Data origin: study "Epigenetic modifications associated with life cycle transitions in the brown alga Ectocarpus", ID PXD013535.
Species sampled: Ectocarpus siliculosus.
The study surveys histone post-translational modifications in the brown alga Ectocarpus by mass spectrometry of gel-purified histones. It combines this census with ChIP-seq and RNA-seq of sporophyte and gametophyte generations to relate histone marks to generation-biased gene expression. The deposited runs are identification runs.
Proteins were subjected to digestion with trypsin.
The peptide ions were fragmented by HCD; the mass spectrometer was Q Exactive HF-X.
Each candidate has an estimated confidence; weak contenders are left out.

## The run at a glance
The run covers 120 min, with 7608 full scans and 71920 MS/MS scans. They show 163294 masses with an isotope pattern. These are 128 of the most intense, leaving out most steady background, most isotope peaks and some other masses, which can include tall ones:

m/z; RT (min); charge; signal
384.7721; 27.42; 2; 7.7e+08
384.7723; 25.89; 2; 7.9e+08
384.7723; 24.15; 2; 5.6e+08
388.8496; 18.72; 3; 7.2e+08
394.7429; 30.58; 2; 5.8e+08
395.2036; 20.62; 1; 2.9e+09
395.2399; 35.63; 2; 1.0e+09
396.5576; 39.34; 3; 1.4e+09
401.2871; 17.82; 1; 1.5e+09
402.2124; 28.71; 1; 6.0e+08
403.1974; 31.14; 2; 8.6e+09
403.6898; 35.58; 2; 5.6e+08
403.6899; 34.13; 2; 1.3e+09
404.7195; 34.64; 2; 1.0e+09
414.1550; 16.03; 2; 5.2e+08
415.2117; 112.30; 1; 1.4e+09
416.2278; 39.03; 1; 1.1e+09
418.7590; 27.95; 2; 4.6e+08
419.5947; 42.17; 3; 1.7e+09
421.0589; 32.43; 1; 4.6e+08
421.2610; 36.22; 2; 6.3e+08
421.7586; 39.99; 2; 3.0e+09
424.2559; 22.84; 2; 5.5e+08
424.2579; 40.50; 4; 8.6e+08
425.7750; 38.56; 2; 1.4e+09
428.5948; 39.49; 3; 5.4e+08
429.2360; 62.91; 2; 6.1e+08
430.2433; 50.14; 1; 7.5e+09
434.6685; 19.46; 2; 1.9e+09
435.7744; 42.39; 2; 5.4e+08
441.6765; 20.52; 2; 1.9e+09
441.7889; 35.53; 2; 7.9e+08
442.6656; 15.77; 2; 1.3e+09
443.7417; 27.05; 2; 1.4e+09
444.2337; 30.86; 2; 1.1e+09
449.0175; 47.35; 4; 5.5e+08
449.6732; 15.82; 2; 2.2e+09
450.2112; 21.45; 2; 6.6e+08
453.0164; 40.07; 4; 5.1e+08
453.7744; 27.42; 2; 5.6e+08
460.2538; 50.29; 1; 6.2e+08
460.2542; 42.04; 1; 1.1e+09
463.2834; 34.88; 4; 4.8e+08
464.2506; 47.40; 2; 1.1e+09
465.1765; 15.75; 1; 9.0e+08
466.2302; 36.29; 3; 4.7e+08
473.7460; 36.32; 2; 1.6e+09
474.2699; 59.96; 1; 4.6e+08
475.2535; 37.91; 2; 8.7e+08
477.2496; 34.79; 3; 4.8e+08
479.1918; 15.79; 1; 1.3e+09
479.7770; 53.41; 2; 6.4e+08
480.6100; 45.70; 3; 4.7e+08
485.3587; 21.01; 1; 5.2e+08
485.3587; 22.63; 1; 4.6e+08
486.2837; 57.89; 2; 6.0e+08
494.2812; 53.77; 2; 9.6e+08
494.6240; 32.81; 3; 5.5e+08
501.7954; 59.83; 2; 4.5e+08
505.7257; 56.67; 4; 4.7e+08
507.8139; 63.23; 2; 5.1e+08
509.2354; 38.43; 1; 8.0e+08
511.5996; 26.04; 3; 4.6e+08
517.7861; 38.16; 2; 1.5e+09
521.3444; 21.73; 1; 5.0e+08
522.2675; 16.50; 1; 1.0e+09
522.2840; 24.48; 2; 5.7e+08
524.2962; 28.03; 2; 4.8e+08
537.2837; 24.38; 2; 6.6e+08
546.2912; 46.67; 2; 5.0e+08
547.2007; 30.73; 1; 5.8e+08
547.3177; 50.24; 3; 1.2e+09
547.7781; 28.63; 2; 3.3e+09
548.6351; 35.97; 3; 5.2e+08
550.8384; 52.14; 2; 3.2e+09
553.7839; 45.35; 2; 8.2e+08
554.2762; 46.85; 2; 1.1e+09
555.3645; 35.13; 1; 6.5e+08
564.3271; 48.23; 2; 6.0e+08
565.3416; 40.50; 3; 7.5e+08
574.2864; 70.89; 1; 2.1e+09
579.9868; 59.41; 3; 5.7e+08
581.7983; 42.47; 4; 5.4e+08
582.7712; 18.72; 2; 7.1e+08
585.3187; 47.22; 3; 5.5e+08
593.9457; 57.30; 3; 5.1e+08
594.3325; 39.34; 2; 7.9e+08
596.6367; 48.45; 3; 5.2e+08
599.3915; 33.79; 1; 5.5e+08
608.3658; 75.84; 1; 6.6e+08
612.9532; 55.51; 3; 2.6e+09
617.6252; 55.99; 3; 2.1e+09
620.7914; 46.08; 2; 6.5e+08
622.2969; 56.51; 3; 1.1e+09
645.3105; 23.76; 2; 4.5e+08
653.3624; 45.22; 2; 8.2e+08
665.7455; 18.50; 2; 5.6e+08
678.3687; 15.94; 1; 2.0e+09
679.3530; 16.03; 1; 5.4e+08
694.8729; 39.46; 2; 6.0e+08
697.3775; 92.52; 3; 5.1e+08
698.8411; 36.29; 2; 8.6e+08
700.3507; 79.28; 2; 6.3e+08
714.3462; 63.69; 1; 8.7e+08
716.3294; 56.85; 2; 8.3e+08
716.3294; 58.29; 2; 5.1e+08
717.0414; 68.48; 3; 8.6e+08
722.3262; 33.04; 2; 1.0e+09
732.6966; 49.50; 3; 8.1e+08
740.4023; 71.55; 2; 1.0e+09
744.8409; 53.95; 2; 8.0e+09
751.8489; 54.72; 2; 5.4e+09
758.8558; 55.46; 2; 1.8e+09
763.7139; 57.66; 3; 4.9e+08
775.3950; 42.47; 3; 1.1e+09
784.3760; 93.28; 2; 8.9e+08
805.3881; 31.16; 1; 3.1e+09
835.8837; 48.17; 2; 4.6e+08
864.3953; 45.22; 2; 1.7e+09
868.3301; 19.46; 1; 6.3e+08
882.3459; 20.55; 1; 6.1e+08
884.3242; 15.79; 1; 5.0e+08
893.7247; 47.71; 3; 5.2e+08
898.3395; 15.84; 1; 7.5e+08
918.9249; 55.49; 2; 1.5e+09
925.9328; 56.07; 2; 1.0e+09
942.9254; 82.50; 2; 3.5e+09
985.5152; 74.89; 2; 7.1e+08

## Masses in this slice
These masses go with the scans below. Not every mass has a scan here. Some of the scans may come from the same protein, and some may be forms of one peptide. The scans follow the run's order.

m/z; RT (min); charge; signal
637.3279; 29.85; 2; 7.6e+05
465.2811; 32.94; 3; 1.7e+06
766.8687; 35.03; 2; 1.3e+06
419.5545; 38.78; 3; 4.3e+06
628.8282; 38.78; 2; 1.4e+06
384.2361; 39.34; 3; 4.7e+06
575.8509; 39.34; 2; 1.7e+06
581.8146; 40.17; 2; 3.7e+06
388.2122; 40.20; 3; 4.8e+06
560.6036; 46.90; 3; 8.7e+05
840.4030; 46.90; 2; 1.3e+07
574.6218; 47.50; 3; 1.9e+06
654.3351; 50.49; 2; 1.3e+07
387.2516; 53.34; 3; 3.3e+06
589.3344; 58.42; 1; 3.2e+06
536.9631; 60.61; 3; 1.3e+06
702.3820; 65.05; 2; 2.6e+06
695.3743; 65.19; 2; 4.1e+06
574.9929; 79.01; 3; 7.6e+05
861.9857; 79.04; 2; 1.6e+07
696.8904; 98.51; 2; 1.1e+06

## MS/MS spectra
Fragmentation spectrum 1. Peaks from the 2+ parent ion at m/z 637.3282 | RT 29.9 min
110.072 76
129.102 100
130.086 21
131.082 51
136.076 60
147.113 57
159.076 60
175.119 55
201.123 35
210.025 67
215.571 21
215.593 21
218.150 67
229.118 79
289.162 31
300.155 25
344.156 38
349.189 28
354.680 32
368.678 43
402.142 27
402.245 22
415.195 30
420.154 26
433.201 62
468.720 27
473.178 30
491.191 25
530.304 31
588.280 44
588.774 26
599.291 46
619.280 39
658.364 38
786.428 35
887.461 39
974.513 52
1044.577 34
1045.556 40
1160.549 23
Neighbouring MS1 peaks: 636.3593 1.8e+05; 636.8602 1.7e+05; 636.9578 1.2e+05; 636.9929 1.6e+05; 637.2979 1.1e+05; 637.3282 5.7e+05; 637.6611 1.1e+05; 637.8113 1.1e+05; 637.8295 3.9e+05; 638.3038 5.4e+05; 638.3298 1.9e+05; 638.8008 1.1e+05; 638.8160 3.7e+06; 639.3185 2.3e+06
Possible peptides:
1) LDASTQQQLNR: 99%
From: ATP synthase subunit alpha (Esi_0026_0111, D8LJM3)
Assigned peaks: {"y1": 175.119, "a2": 201.123, "b2": 229.118, "y2": 289.162, "b3": 300.155, "y3": 402.245, "y4": 530.304, "y5": 658.364, "y6": 786.428, "y7": 887.461, "y8": 974.513, "y10": 1160.549}

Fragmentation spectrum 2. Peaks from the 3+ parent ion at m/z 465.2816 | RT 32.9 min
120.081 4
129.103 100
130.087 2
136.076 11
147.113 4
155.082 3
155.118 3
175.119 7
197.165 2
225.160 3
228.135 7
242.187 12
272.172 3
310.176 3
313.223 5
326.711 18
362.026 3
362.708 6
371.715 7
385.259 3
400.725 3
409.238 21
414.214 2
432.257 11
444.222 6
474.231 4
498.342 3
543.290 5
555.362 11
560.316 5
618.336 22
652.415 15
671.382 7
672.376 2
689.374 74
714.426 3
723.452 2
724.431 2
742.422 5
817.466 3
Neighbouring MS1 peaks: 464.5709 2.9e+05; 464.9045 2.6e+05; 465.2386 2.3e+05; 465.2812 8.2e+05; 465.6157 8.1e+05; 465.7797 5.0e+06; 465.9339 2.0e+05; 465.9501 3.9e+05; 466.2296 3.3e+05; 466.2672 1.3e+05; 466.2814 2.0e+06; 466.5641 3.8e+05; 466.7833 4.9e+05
Possible peptides:
1) SRAEVKAPGIIPR: 99%
From: ATP synthase subunit alpha (Esi_0026_0111, D8LJM3)
Assigned peaks: {"y1": 175.119, "y2": 272.172, "y6++": 326.711, "b7-H2O++": 362.708, "b7++": 371.715, "y3": 385.259, "b4": 444.222, "y4": 498.342, "b5": 543.290, "y5": 555.362, "y6": 652.415, "b6": 671.382, "a7": 714.426, "y7": 723.452, "b7": 742.422}

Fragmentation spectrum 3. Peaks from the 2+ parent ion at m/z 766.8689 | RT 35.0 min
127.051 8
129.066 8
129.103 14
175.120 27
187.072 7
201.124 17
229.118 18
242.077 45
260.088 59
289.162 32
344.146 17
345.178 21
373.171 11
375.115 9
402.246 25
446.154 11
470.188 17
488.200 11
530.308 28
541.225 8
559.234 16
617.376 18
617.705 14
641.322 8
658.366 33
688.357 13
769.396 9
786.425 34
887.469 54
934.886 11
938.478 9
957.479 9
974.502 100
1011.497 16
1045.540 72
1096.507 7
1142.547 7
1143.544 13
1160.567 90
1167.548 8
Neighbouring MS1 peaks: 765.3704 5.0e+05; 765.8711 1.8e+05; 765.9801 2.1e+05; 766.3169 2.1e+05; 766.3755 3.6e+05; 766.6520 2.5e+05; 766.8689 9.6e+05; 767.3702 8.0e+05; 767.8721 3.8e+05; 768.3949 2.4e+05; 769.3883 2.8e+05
Against scan 1, this peptide measures about 259.08 Da heavier. The peaks in common include scan 1's y2, y3, y4, y5, y6, y7, y8 and y10. Shifted by that mass: that scan's b2 to 488.200 (b5 here), b3 to 559.234 (b6 here).
Possible peptides:
1) GSDLDASTQQQLNR: 99%
From: ATP synthase subunit alpha (Esi_0026_0111, D8LJM3)
Assigned peaks: {"b2-H2O": 127.051, "y1": 175.120, "int(DA)": 187.072, "int(DL-CO)": 201.124, "int(DL)": 229.118, "b3-H2O": 242.077, "b3": 260.088, "y2": 289.162, "int(DLD)": 344.146, "a4": 345.178, "b4": 373.171, "y3": 402.246, "b5-H2O": 470.188, "b5": 488.200, "y4": 530.308, "b6-H2O": 541.225, "b6": 559.234, "y5": 658.366, "y6-NH3": 769.396, "y6": 786.425, "y7": 887.469, "y8-NH3": 957.479, "y8": 974.502, "y9": 1045.540, "y10-H2O": 1142.547, "y10-NH3": 1143.544, "y10": 1160.567}

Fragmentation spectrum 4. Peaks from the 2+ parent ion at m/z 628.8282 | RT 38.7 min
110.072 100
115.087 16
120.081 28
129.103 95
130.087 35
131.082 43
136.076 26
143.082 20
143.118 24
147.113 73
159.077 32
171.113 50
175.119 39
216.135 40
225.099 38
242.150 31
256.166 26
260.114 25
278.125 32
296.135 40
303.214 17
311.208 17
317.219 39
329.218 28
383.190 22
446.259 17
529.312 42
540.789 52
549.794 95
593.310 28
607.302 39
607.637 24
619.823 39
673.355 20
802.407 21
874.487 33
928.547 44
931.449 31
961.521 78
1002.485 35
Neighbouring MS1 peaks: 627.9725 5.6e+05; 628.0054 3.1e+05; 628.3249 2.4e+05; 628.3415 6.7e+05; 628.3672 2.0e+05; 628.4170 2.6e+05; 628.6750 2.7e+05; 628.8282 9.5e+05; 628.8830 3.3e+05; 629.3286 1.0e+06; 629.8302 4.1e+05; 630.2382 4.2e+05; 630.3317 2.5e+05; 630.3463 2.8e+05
Possible peptides:
1) ASHSSDILEGIK: 99%
From: ATP synthase subunit alpha (Esi_0026_0111, D8LJM3)
Assigned peaks: {"H immonium": 110.072, "y1-H2O": 129.103, "y1-NH3": 130.087, "a2": 131.082, "int(GI-CO)": 143.118, "y1": 147.113, "b2": 159.077, "int(GI)": 171.113, "int(SH)": 225.099, "b3-H2O": 278.125, "b3": 296.135, "y3": 317.219, "y4": 446.259, "y10-H2O++": 540.789, "y10++": 549.794, "y11++": 593.310, "p-H2O++": 619.823, "y8": 874.487, "y9": 961.521}

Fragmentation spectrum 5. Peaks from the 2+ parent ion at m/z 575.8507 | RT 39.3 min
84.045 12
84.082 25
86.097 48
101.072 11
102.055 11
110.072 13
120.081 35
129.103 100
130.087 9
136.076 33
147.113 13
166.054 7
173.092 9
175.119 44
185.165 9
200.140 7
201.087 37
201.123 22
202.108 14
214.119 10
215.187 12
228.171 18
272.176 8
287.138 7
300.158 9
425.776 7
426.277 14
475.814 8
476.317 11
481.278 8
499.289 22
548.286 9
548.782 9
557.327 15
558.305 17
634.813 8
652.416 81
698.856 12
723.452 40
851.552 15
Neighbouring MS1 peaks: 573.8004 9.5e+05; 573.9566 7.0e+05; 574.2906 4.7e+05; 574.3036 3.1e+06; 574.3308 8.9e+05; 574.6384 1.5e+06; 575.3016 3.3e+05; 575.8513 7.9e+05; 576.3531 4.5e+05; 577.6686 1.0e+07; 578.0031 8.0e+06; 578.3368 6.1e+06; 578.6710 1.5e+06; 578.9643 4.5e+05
Compared with scan 2, this peptide measures about 243.14 Da lighter. Shared peaks include scan 2's y1, y2, y6 and y7. Moved by the same mass: that scan's b4 to 201.087 (b2 here), b5 to 300.158 (b3 here), b7 to 499.289 (b5 here).
Possible peptides:
1) AEVKAPGIIPR: 99%
From: ATP synthase subunit alpha (Esi_0026_0111, D8LJM3)
Assigned peaks: {"E-H2O immonium": 84.045, "K-NH3 immonium": 84.082, "L/I immonium": 86.097, "E immonium": 102.055, "a2": 173.092, "y1": 175.119, "int(KA)": 200.140, "b2": 201.087, "int(VK)": 228.171, "y2": 272.176, "b3": 300.158, "y8++": 426.277, "y9++": 475.814, "b5-H2O": 481.278, "b5": 499.289, "y6": 652.416, "y7": 723.452, "y8": 851.552}

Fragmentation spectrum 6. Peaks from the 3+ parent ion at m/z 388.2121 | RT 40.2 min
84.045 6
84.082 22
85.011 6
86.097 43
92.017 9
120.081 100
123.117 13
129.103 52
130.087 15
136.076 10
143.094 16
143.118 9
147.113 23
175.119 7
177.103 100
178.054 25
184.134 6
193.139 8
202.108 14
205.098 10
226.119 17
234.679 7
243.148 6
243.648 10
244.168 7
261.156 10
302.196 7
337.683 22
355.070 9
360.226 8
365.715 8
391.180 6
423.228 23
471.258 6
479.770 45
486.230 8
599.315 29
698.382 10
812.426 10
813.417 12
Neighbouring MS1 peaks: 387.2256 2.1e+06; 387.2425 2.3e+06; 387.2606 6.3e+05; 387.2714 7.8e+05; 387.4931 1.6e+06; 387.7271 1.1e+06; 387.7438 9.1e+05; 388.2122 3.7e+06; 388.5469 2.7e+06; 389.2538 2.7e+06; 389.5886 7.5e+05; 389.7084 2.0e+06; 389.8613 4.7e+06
Possible peptides:
1) GFIDRVDVNK: 99%
From: ATP synthase subunit alpha (Esi_0026_0111, D8LJM3)
Assigned peaks: {"K-NH3 immonium": 84.082, "L/I immonium": 86.097, "F immonium": 120.081, "y1-H2O": 129.103, "y1-NH3": 130.087, "y1": 147.113, "a2": 177.103, "b2": 205.098, "y2-H2O": 243.148, "y2": 261.156, "y3": 360.226, "y6++": 365.715, "y7++": 423.228, "y8-NH3++": 471.258, "y8++": 479.770, "int(DRVD)": 486.230}

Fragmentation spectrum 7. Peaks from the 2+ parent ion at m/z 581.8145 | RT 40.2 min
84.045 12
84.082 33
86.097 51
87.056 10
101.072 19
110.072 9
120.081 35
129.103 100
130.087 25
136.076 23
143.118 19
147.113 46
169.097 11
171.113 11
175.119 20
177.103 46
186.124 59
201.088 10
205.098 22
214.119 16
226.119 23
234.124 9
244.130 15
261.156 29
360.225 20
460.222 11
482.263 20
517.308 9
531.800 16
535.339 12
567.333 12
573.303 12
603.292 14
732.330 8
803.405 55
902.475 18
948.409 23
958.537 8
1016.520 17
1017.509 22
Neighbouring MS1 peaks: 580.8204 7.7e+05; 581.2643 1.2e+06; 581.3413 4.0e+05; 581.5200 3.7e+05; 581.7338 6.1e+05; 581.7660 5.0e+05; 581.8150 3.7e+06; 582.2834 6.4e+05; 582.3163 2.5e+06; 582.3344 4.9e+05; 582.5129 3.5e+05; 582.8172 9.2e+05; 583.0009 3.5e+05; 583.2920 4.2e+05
Same neutral mass as scan 6, at another charge and at about the same time. Recurring here: scan 6's b2, y1, y2 and y3.
Possible peptides:
1) GFIDRVDVNK: 90%
From: ATP synthase subunit alpha (Esi_0026_0111, D8LJM3)
Assigned peaks: {"K-NH3 immonium": 84.082, "L/I immonium": 86.097, "N immonium": 87.056, "F immonium": 120.081, "y1-H2O": 129.103, "y1-NH3": 130.087, "y1": 147.113, "a2": 177.103, "int(VN-CO)": 186.124, "b2": 205.098, "int(VN)": 214.119, "y2-NH3": 244.130, "y2": 261.156, "y3": 360.225, "p-NH3++": 573.303, "b7": 803.405, "b8": 902.475, "y8": 958.537, "b9": 1016.520}

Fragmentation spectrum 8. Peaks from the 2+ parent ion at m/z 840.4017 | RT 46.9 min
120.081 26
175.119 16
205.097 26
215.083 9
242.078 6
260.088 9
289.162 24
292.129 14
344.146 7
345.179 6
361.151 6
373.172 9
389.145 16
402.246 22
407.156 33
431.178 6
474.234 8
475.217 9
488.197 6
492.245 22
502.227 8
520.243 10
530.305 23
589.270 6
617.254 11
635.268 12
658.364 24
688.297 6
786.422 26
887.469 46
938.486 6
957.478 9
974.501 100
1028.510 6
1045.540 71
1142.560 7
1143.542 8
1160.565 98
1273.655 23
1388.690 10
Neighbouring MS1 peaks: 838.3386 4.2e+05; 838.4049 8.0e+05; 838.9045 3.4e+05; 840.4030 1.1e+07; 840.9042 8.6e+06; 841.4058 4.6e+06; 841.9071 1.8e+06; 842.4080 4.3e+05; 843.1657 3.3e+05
Relative to scan 3, this peptide measures about 147.07 Da heavier. The peaks in common include scan 3's y3, y4, y5, y6, y7, y8, y9 and y10. Moved by the same mass: scan 3's b3 to 407.156 (b4 here), b4 to 520.243 (b5 here), b5 to 635.268 (b6 here).
Possible peptides:
1) FGSDLDASTQQQLNR: 99%
From: ATP synthase subunit alpha (Esi_0026_0111, D8LJM3)
Assigned peaks: {"F immonium": 120.081, "y1": 175.119, "b2": 205.097, "int(GSD-H2O)": 242.078, "int(GSD)": 260.088, "y2": 289.162, "b3": 292.129, "int(DLD)": 344.146, "int(GSDL)": 373.172, "b4-H2O": 389.145, "y3": 402.246, "b4": 407.156, "int(SDLD)": 431.178, "a5": 492.245, "b5-H2O": 502.227, "b5": 520.243, "y4": 530.305, "b6-H2O": 617.254, "b6": 635.268, "y5": 658.364, "b7-H2O": 688.297, "y6": 786.422, "y7": 887.469, "y8-NH3": 957.478, "y8": 974.501, "y9-NH3": 1028.510, "y9": 1045.540, "y10-H2O": 1142.560, "y10-NH3": 1143.542, "y10": 1160.565, "y11": 1273.655}

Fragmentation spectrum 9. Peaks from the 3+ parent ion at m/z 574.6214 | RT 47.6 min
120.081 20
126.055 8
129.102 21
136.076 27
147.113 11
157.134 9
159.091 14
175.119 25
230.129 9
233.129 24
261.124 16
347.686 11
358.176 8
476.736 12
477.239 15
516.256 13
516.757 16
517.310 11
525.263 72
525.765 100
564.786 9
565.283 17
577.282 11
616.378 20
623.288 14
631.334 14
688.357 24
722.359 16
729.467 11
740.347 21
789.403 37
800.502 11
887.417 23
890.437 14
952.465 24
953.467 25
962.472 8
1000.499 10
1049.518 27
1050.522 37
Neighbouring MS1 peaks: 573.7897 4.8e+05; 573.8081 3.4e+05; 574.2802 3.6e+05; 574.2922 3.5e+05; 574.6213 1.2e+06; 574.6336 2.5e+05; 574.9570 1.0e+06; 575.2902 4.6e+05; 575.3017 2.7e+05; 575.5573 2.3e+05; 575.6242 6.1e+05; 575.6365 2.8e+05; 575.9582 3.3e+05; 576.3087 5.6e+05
Possible peptides:
1) DNGKHAVIFYDDLSK: 90%
From: ATP synthase subunit alpha (Esi_0026_0111, D8LJM3)
Assigned peaks: {"F immonium": 120.081, "y1-H2O": 129.102, "Y immonium": 136.076, "y1": 147.113, "y5": 577.282, "b6": 623.288, "b7": 722.359, "y6": 740.347, "y7": 887.417, "y8": 1000.499}

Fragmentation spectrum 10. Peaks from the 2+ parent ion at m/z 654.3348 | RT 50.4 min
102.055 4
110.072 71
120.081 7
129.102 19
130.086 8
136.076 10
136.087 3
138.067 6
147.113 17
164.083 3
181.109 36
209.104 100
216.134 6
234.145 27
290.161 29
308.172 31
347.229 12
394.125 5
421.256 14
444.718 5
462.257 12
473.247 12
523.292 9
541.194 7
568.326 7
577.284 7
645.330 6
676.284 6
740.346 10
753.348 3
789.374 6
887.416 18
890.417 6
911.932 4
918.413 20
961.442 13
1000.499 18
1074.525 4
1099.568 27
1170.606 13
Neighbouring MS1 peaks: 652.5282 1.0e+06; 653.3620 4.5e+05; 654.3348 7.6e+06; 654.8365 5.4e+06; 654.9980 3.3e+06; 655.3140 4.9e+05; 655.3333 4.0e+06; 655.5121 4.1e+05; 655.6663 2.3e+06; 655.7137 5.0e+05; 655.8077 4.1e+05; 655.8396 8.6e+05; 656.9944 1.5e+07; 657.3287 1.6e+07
Against scan 9, this peptide measures about 414.19 Da lighter. Recurring here: that scan's y1, y5, y6, y7 and y8. Shifted by that mass: that scan's b6 to 209.104 (b2 here), b7 to 308.172 (b3 here).
Possible peptides:
1) HAVIFYDDLSK: 99%
From: ATP synthase subunit alpha (Esi_0026_0111, D8LJM3)
Assigned peaks: {"H immonium": 110.072, "F immonium": 120.081, "y1-H2O": 129.102, "y1-NH3": 130.086, "Y immonium": 136.076, "y1": 147.113, "a2": 181.109, "b2": 209.104, "y2-H2O": 216.134, "y2": 234.145, "b3-H2O": 290.161, "b3": 308.172, "y3": 347.229, "int(YDD)": 394.125, "b4": 421.256, "y4": 462.257, "int(VIFY)": 523.292, "int(FYDD)": 541.194, "b5": 568.326, "y5": 577.284, "p-H2O++": 645.330, "y6": 740.346, "y7": 887.416, "b8": 961.442, "y8": 1000.499, "b9": 1074.525, "y9": 1099.568, "y10": 1170.606}

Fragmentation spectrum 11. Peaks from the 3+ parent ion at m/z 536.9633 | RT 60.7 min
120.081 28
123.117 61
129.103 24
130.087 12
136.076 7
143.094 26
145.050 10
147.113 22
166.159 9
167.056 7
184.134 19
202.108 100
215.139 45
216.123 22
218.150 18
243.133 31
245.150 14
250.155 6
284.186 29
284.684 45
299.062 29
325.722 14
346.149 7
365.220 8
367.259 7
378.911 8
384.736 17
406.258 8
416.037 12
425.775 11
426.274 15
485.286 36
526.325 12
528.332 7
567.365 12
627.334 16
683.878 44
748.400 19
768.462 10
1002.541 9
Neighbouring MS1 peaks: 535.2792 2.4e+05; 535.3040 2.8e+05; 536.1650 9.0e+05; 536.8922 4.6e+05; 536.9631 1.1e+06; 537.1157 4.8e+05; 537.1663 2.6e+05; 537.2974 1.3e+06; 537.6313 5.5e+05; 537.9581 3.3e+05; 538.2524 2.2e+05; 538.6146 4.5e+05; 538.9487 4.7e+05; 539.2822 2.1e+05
Possible peptides:
1) LELAQYREVAAFAK: 90%
From: ATP synthase subunit alpha (Esi_0026_0111, D8LJM3)
Assigned peaks: {"F immonium": 120.081, "y1-H2O": 129.103, "y1-NH3": 130.087, "Y immonium": 136.076, "y1": 147.113, "a2": 215.139, "y2": 218.150, "b2": 243.133, "y3": 365.220, "y11++": 627.334, "y12++": 683.878, "y13++": 748.400}

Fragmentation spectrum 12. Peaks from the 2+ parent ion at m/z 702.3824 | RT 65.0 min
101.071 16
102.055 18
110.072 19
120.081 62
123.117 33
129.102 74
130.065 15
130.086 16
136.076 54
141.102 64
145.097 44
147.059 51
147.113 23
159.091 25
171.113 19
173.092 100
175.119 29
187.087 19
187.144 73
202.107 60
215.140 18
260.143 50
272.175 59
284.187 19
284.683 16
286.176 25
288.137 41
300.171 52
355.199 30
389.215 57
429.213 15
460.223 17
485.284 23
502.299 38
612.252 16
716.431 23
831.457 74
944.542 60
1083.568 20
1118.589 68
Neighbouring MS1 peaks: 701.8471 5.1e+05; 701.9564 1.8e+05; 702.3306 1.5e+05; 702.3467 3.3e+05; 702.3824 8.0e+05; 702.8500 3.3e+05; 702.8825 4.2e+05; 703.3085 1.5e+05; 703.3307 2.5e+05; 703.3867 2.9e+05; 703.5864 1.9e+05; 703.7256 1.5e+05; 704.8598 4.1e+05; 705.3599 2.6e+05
Possible peptides:
1) TAIC[+71.0371]IDTIINQK: 90%
From: ATP synthase subunit alpha (Esi_0026_0111, D8LJM3)
Assigned peaks: {"Q immonium": 101.071, "y1-H2O": 129.102, "y1-NH3": 130.086, "a2": 145.097, "y1": 147.113, "b2": 173.092, "b3": 286.176, "y3": 389.215, "b4": 460.223, "y4": 502.299, "y6": 716.431, "y7": 831.457, "y8": 944.542, "y9": 1118.589}

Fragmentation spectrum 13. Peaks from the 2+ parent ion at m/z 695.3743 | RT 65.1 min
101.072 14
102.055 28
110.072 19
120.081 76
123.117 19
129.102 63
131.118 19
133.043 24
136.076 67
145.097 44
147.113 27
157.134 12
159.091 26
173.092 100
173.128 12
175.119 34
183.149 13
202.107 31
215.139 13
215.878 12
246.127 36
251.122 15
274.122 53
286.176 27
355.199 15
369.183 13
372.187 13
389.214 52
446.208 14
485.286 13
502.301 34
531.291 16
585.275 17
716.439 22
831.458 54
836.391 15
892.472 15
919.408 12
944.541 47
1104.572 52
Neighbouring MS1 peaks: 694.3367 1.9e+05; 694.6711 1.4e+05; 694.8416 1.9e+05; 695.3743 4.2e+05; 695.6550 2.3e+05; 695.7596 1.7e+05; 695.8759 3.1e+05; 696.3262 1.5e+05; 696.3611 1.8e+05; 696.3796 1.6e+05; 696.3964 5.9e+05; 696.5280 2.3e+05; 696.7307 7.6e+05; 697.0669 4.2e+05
Against scan 12, this peptide measures about 14.02 Da lighter. The peaks in common include scan 12's b2, b3, y1, y3, y4, y7 and y8. Moved by the same mass: scan 12's b4 to 446.208, y9 to 1104.572.
Possible peptides:
1) TAIC[+57.0215]IDTIINQK: 99%
From: ATP synthase subunit alpha (Esi_0026_0111, D8LJM3)
Assigned peaks: {"Q immonium": 101.072, "y1-H2O": 129.102, "C(cam) immonium": 133.043, "a2": 145.097, "y1": 147.113, "b2": 173.092, "int(TI)": 215.139, "int(IC[+57.0215]-CO)": 246.127, "int(IC[+57.0215])": 274.122, "b3": 286.176, "y3-NH3": 372.187, "y3": 389.214, "b4": 446.208, "y4": 502.301, "y7": 831.458, "y8": 944.541, "y9": 1104.572}

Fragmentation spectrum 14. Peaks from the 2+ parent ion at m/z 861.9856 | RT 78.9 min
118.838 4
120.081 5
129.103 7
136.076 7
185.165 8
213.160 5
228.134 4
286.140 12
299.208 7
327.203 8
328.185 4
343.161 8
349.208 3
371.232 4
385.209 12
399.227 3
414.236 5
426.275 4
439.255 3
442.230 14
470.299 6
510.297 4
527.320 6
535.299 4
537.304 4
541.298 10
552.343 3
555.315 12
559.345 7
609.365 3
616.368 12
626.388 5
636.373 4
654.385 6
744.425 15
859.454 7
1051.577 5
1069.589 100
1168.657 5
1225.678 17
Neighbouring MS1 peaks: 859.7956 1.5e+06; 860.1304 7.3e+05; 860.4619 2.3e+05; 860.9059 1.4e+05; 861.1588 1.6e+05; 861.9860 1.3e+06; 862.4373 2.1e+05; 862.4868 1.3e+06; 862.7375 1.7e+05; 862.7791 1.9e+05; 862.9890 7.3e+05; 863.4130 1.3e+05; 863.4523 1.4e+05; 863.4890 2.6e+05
Possible peptides:
1) VLDGLGVPIDGAGPLTTK: 99%
From: ATP synthase subunit alpha (Esi_0026_0111, D8LJM3)
Assigned peaks: {"y1-H2O": 129.103, "a2": 185.165, "b2": 213.160, "int(GLG)": 228.134, "int(LDG)": 286.140, "int(GLGV)": 327.203, "b3": 328.185, "int(DGLG)": 343.161, "y3": 349.208, "b4": 385.209, "int(LDGL)": 399.227, "a6": 527.320, "y11++": 535.299, "b6-H2O": 537.304, "b6": 555.315, "y5": 559.345, "y6": 616.368, "a7": 626.388, "b7-H2O": 636.373, "b7": 654.385, "y8": 744.425, "y9": 859.454, "y11-H2O": 1051.577, "y11": 1069.589, "y12": 1168.657, "y13": 1225.678}

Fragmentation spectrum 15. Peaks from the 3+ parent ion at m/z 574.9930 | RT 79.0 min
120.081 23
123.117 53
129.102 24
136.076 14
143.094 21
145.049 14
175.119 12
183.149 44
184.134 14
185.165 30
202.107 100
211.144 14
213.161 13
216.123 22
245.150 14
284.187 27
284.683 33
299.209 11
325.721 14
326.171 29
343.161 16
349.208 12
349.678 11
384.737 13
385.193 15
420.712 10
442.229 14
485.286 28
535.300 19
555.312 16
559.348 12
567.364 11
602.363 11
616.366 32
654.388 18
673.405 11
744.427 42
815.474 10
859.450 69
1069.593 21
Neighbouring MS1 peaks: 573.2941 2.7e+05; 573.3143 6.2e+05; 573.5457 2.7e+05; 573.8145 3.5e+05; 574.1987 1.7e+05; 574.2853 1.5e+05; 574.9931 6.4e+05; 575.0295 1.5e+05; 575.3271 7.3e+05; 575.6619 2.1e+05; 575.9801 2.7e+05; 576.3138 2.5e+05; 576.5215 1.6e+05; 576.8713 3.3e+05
The same neutral mass as scan 14, in a different charge state and at about the same time. Recurring here: scan 14's b7, y3, y5, y6, y8, y9, y11 and y11++.
Possible peptides:
1) VLDGLGVPIDGAGPLTTK: 90%
From: ATP synthase subunit alpha (Esi_0026_0111, D8LJM3)
Assigned peaks: {"y1-H2O": 129.102, "a2": 185.165, "b2": 213.161, "int(PID)": 326.171, "int(DGLG)": 343.161, "y3": 349.208, "y11++": 535.300, "b6": 555.312, "y5": 559.348, "y6": 616.366, "b7": 654.388, "y8": 744.427, "y9": 859.450, "y11": 1069.593}

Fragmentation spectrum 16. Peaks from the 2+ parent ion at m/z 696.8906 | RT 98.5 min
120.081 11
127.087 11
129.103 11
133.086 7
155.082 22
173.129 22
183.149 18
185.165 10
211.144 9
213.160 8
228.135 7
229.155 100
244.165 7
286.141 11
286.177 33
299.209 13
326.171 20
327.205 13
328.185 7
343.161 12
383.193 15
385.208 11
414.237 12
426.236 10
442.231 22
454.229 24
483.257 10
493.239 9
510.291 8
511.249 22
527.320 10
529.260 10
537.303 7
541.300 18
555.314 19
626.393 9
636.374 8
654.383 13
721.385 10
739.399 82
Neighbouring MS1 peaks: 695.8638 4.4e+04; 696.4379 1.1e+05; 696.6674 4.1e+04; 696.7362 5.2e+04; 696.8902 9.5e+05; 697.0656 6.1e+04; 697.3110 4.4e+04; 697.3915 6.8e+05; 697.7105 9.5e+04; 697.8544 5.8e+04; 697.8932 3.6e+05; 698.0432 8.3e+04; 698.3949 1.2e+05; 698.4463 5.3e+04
Against scan 14, this peptide measures about 330.19 Da lighter. The peaks in common include scan 14's b2, b3, b4, b6 and b7. Moved by the same mass: scan 14's y5 to 229.155 (y2 here), y6 to 286.177 (y3 here), y8 to 414.237 (y5 here), y9 to 529.260 (y6 here), y11 to 739.399 (y8 here).
Possible peptides:
1) VLDGLGVPIDGAGPL: 98%
From: ATP synthase subunit alpha (Esi_0026_0111, D8LJM3)
Assigned peaks: {"int(GP-CO)": 127.087, "int(GP)": 155.082, "a2": 185.165, "y2-H2O": 211.144, "b2": 213.160, "int(GLG)": 228.135, "y2": 229.155, "int(LDG)": 286.141, "y3": 286.177, "int(PID)": 326.171, "int(GLGV)": 327.205, "b3": 328.185, "int(DGLG)": 343.161, "int(PIDG)": 383.193, "b4": 385.208, "y5": 414.237, "int(PIDGA)": 454.229, "y6-H2O": 511.249, "a6": 527.320, "y6": 529.260, "b6-H2O": 537.303, "b6": 555.314, "b7-H2O": 636.374, "b7": 654.383, "y8-H2O": 721.385, "y8": 739.399}

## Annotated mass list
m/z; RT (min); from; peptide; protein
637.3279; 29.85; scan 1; LDASTQQQLNR; ATP synthase subunit alpha (D8LJM3)
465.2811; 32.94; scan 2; SRAEVKAPGIIPR; ATP synthase subunit alpha (D8LJM3)
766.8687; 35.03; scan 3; GSDLDASTQQQLNR; ATP synthase subunit alpha (D8LJM3)
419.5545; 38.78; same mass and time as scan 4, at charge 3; ASHSSDILEGIK; ATP synthase subunit alpha (D8LJM3)
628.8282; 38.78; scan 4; ASHSSDILEGIK; ATP synthase subunit alpha (D8LJM3)
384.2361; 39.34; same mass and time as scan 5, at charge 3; AEVKAPGIIPR; ATP synthase subunit alpha (D8LJM3)
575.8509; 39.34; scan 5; AEVKAPGIIPR; ATP synthase subunit alpha (D8LJM3)
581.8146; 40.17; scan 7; GFIDRVDVNK; ATP synthase subunit alpha (D8LJM3)
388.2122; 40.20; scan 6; GFIDRVDVNK; ATP synthase subunit alpha (D8LJM3)
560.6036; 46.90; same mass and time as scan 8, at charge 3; FGSDLDASTQQQLNR; ATP synthase subunit alpha (D8LJM3)
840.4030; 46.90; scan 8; FGSDLDASTQQQLNR; ATP synthase subunit alpha (D8LJM3)
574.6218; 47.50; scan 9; DNGKHAVIFYDDLSK; ATP synthase subunit alpha (D8LJM3)
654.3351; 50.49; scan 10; HAVIFYDDLSK; ATP synthase subunit alpha (D8LJM3)
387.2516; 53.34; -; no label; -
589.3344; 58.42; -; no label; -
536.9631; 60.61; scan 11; LELAQYREVAAFAK; ATP synthase subunit alpha (D8LJM3)
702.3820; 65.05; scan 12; TAIC[+71.0371]IDTIINQK; ATP synthase subunit alpha (D8LJM3)
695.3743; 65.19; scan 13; TAIC[+57.0215]IDTIINQK; ATP synthase subunit alpha (D8LJM3)
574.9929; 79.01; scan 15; VLDGLGVPIDGAGPLTTK; ATP synthase subunit alpha (D8LJM3)
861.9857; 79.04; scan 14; VLDGLGVPIDGAGPLTTK; ATP synthase subunit alpha (D8LJM3)
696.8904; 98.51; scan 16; VLDGLGVPIDGAGPL; ATP synthase subunit alpha (D8LJM3)

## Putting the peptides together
- Scans 1, 2, 3, 4, 5, 6, 7, 8, 9, 10, 11, 12, 13, 14, 15 and 16: 13 peptides of ATP synthase subunit alpha (Esi_0026_0111, D8LJM3). These scans cover residues 151-168, 171-183, 220-231, 269-283, 402-430, 461-470 and 484-495 of its 522 residues.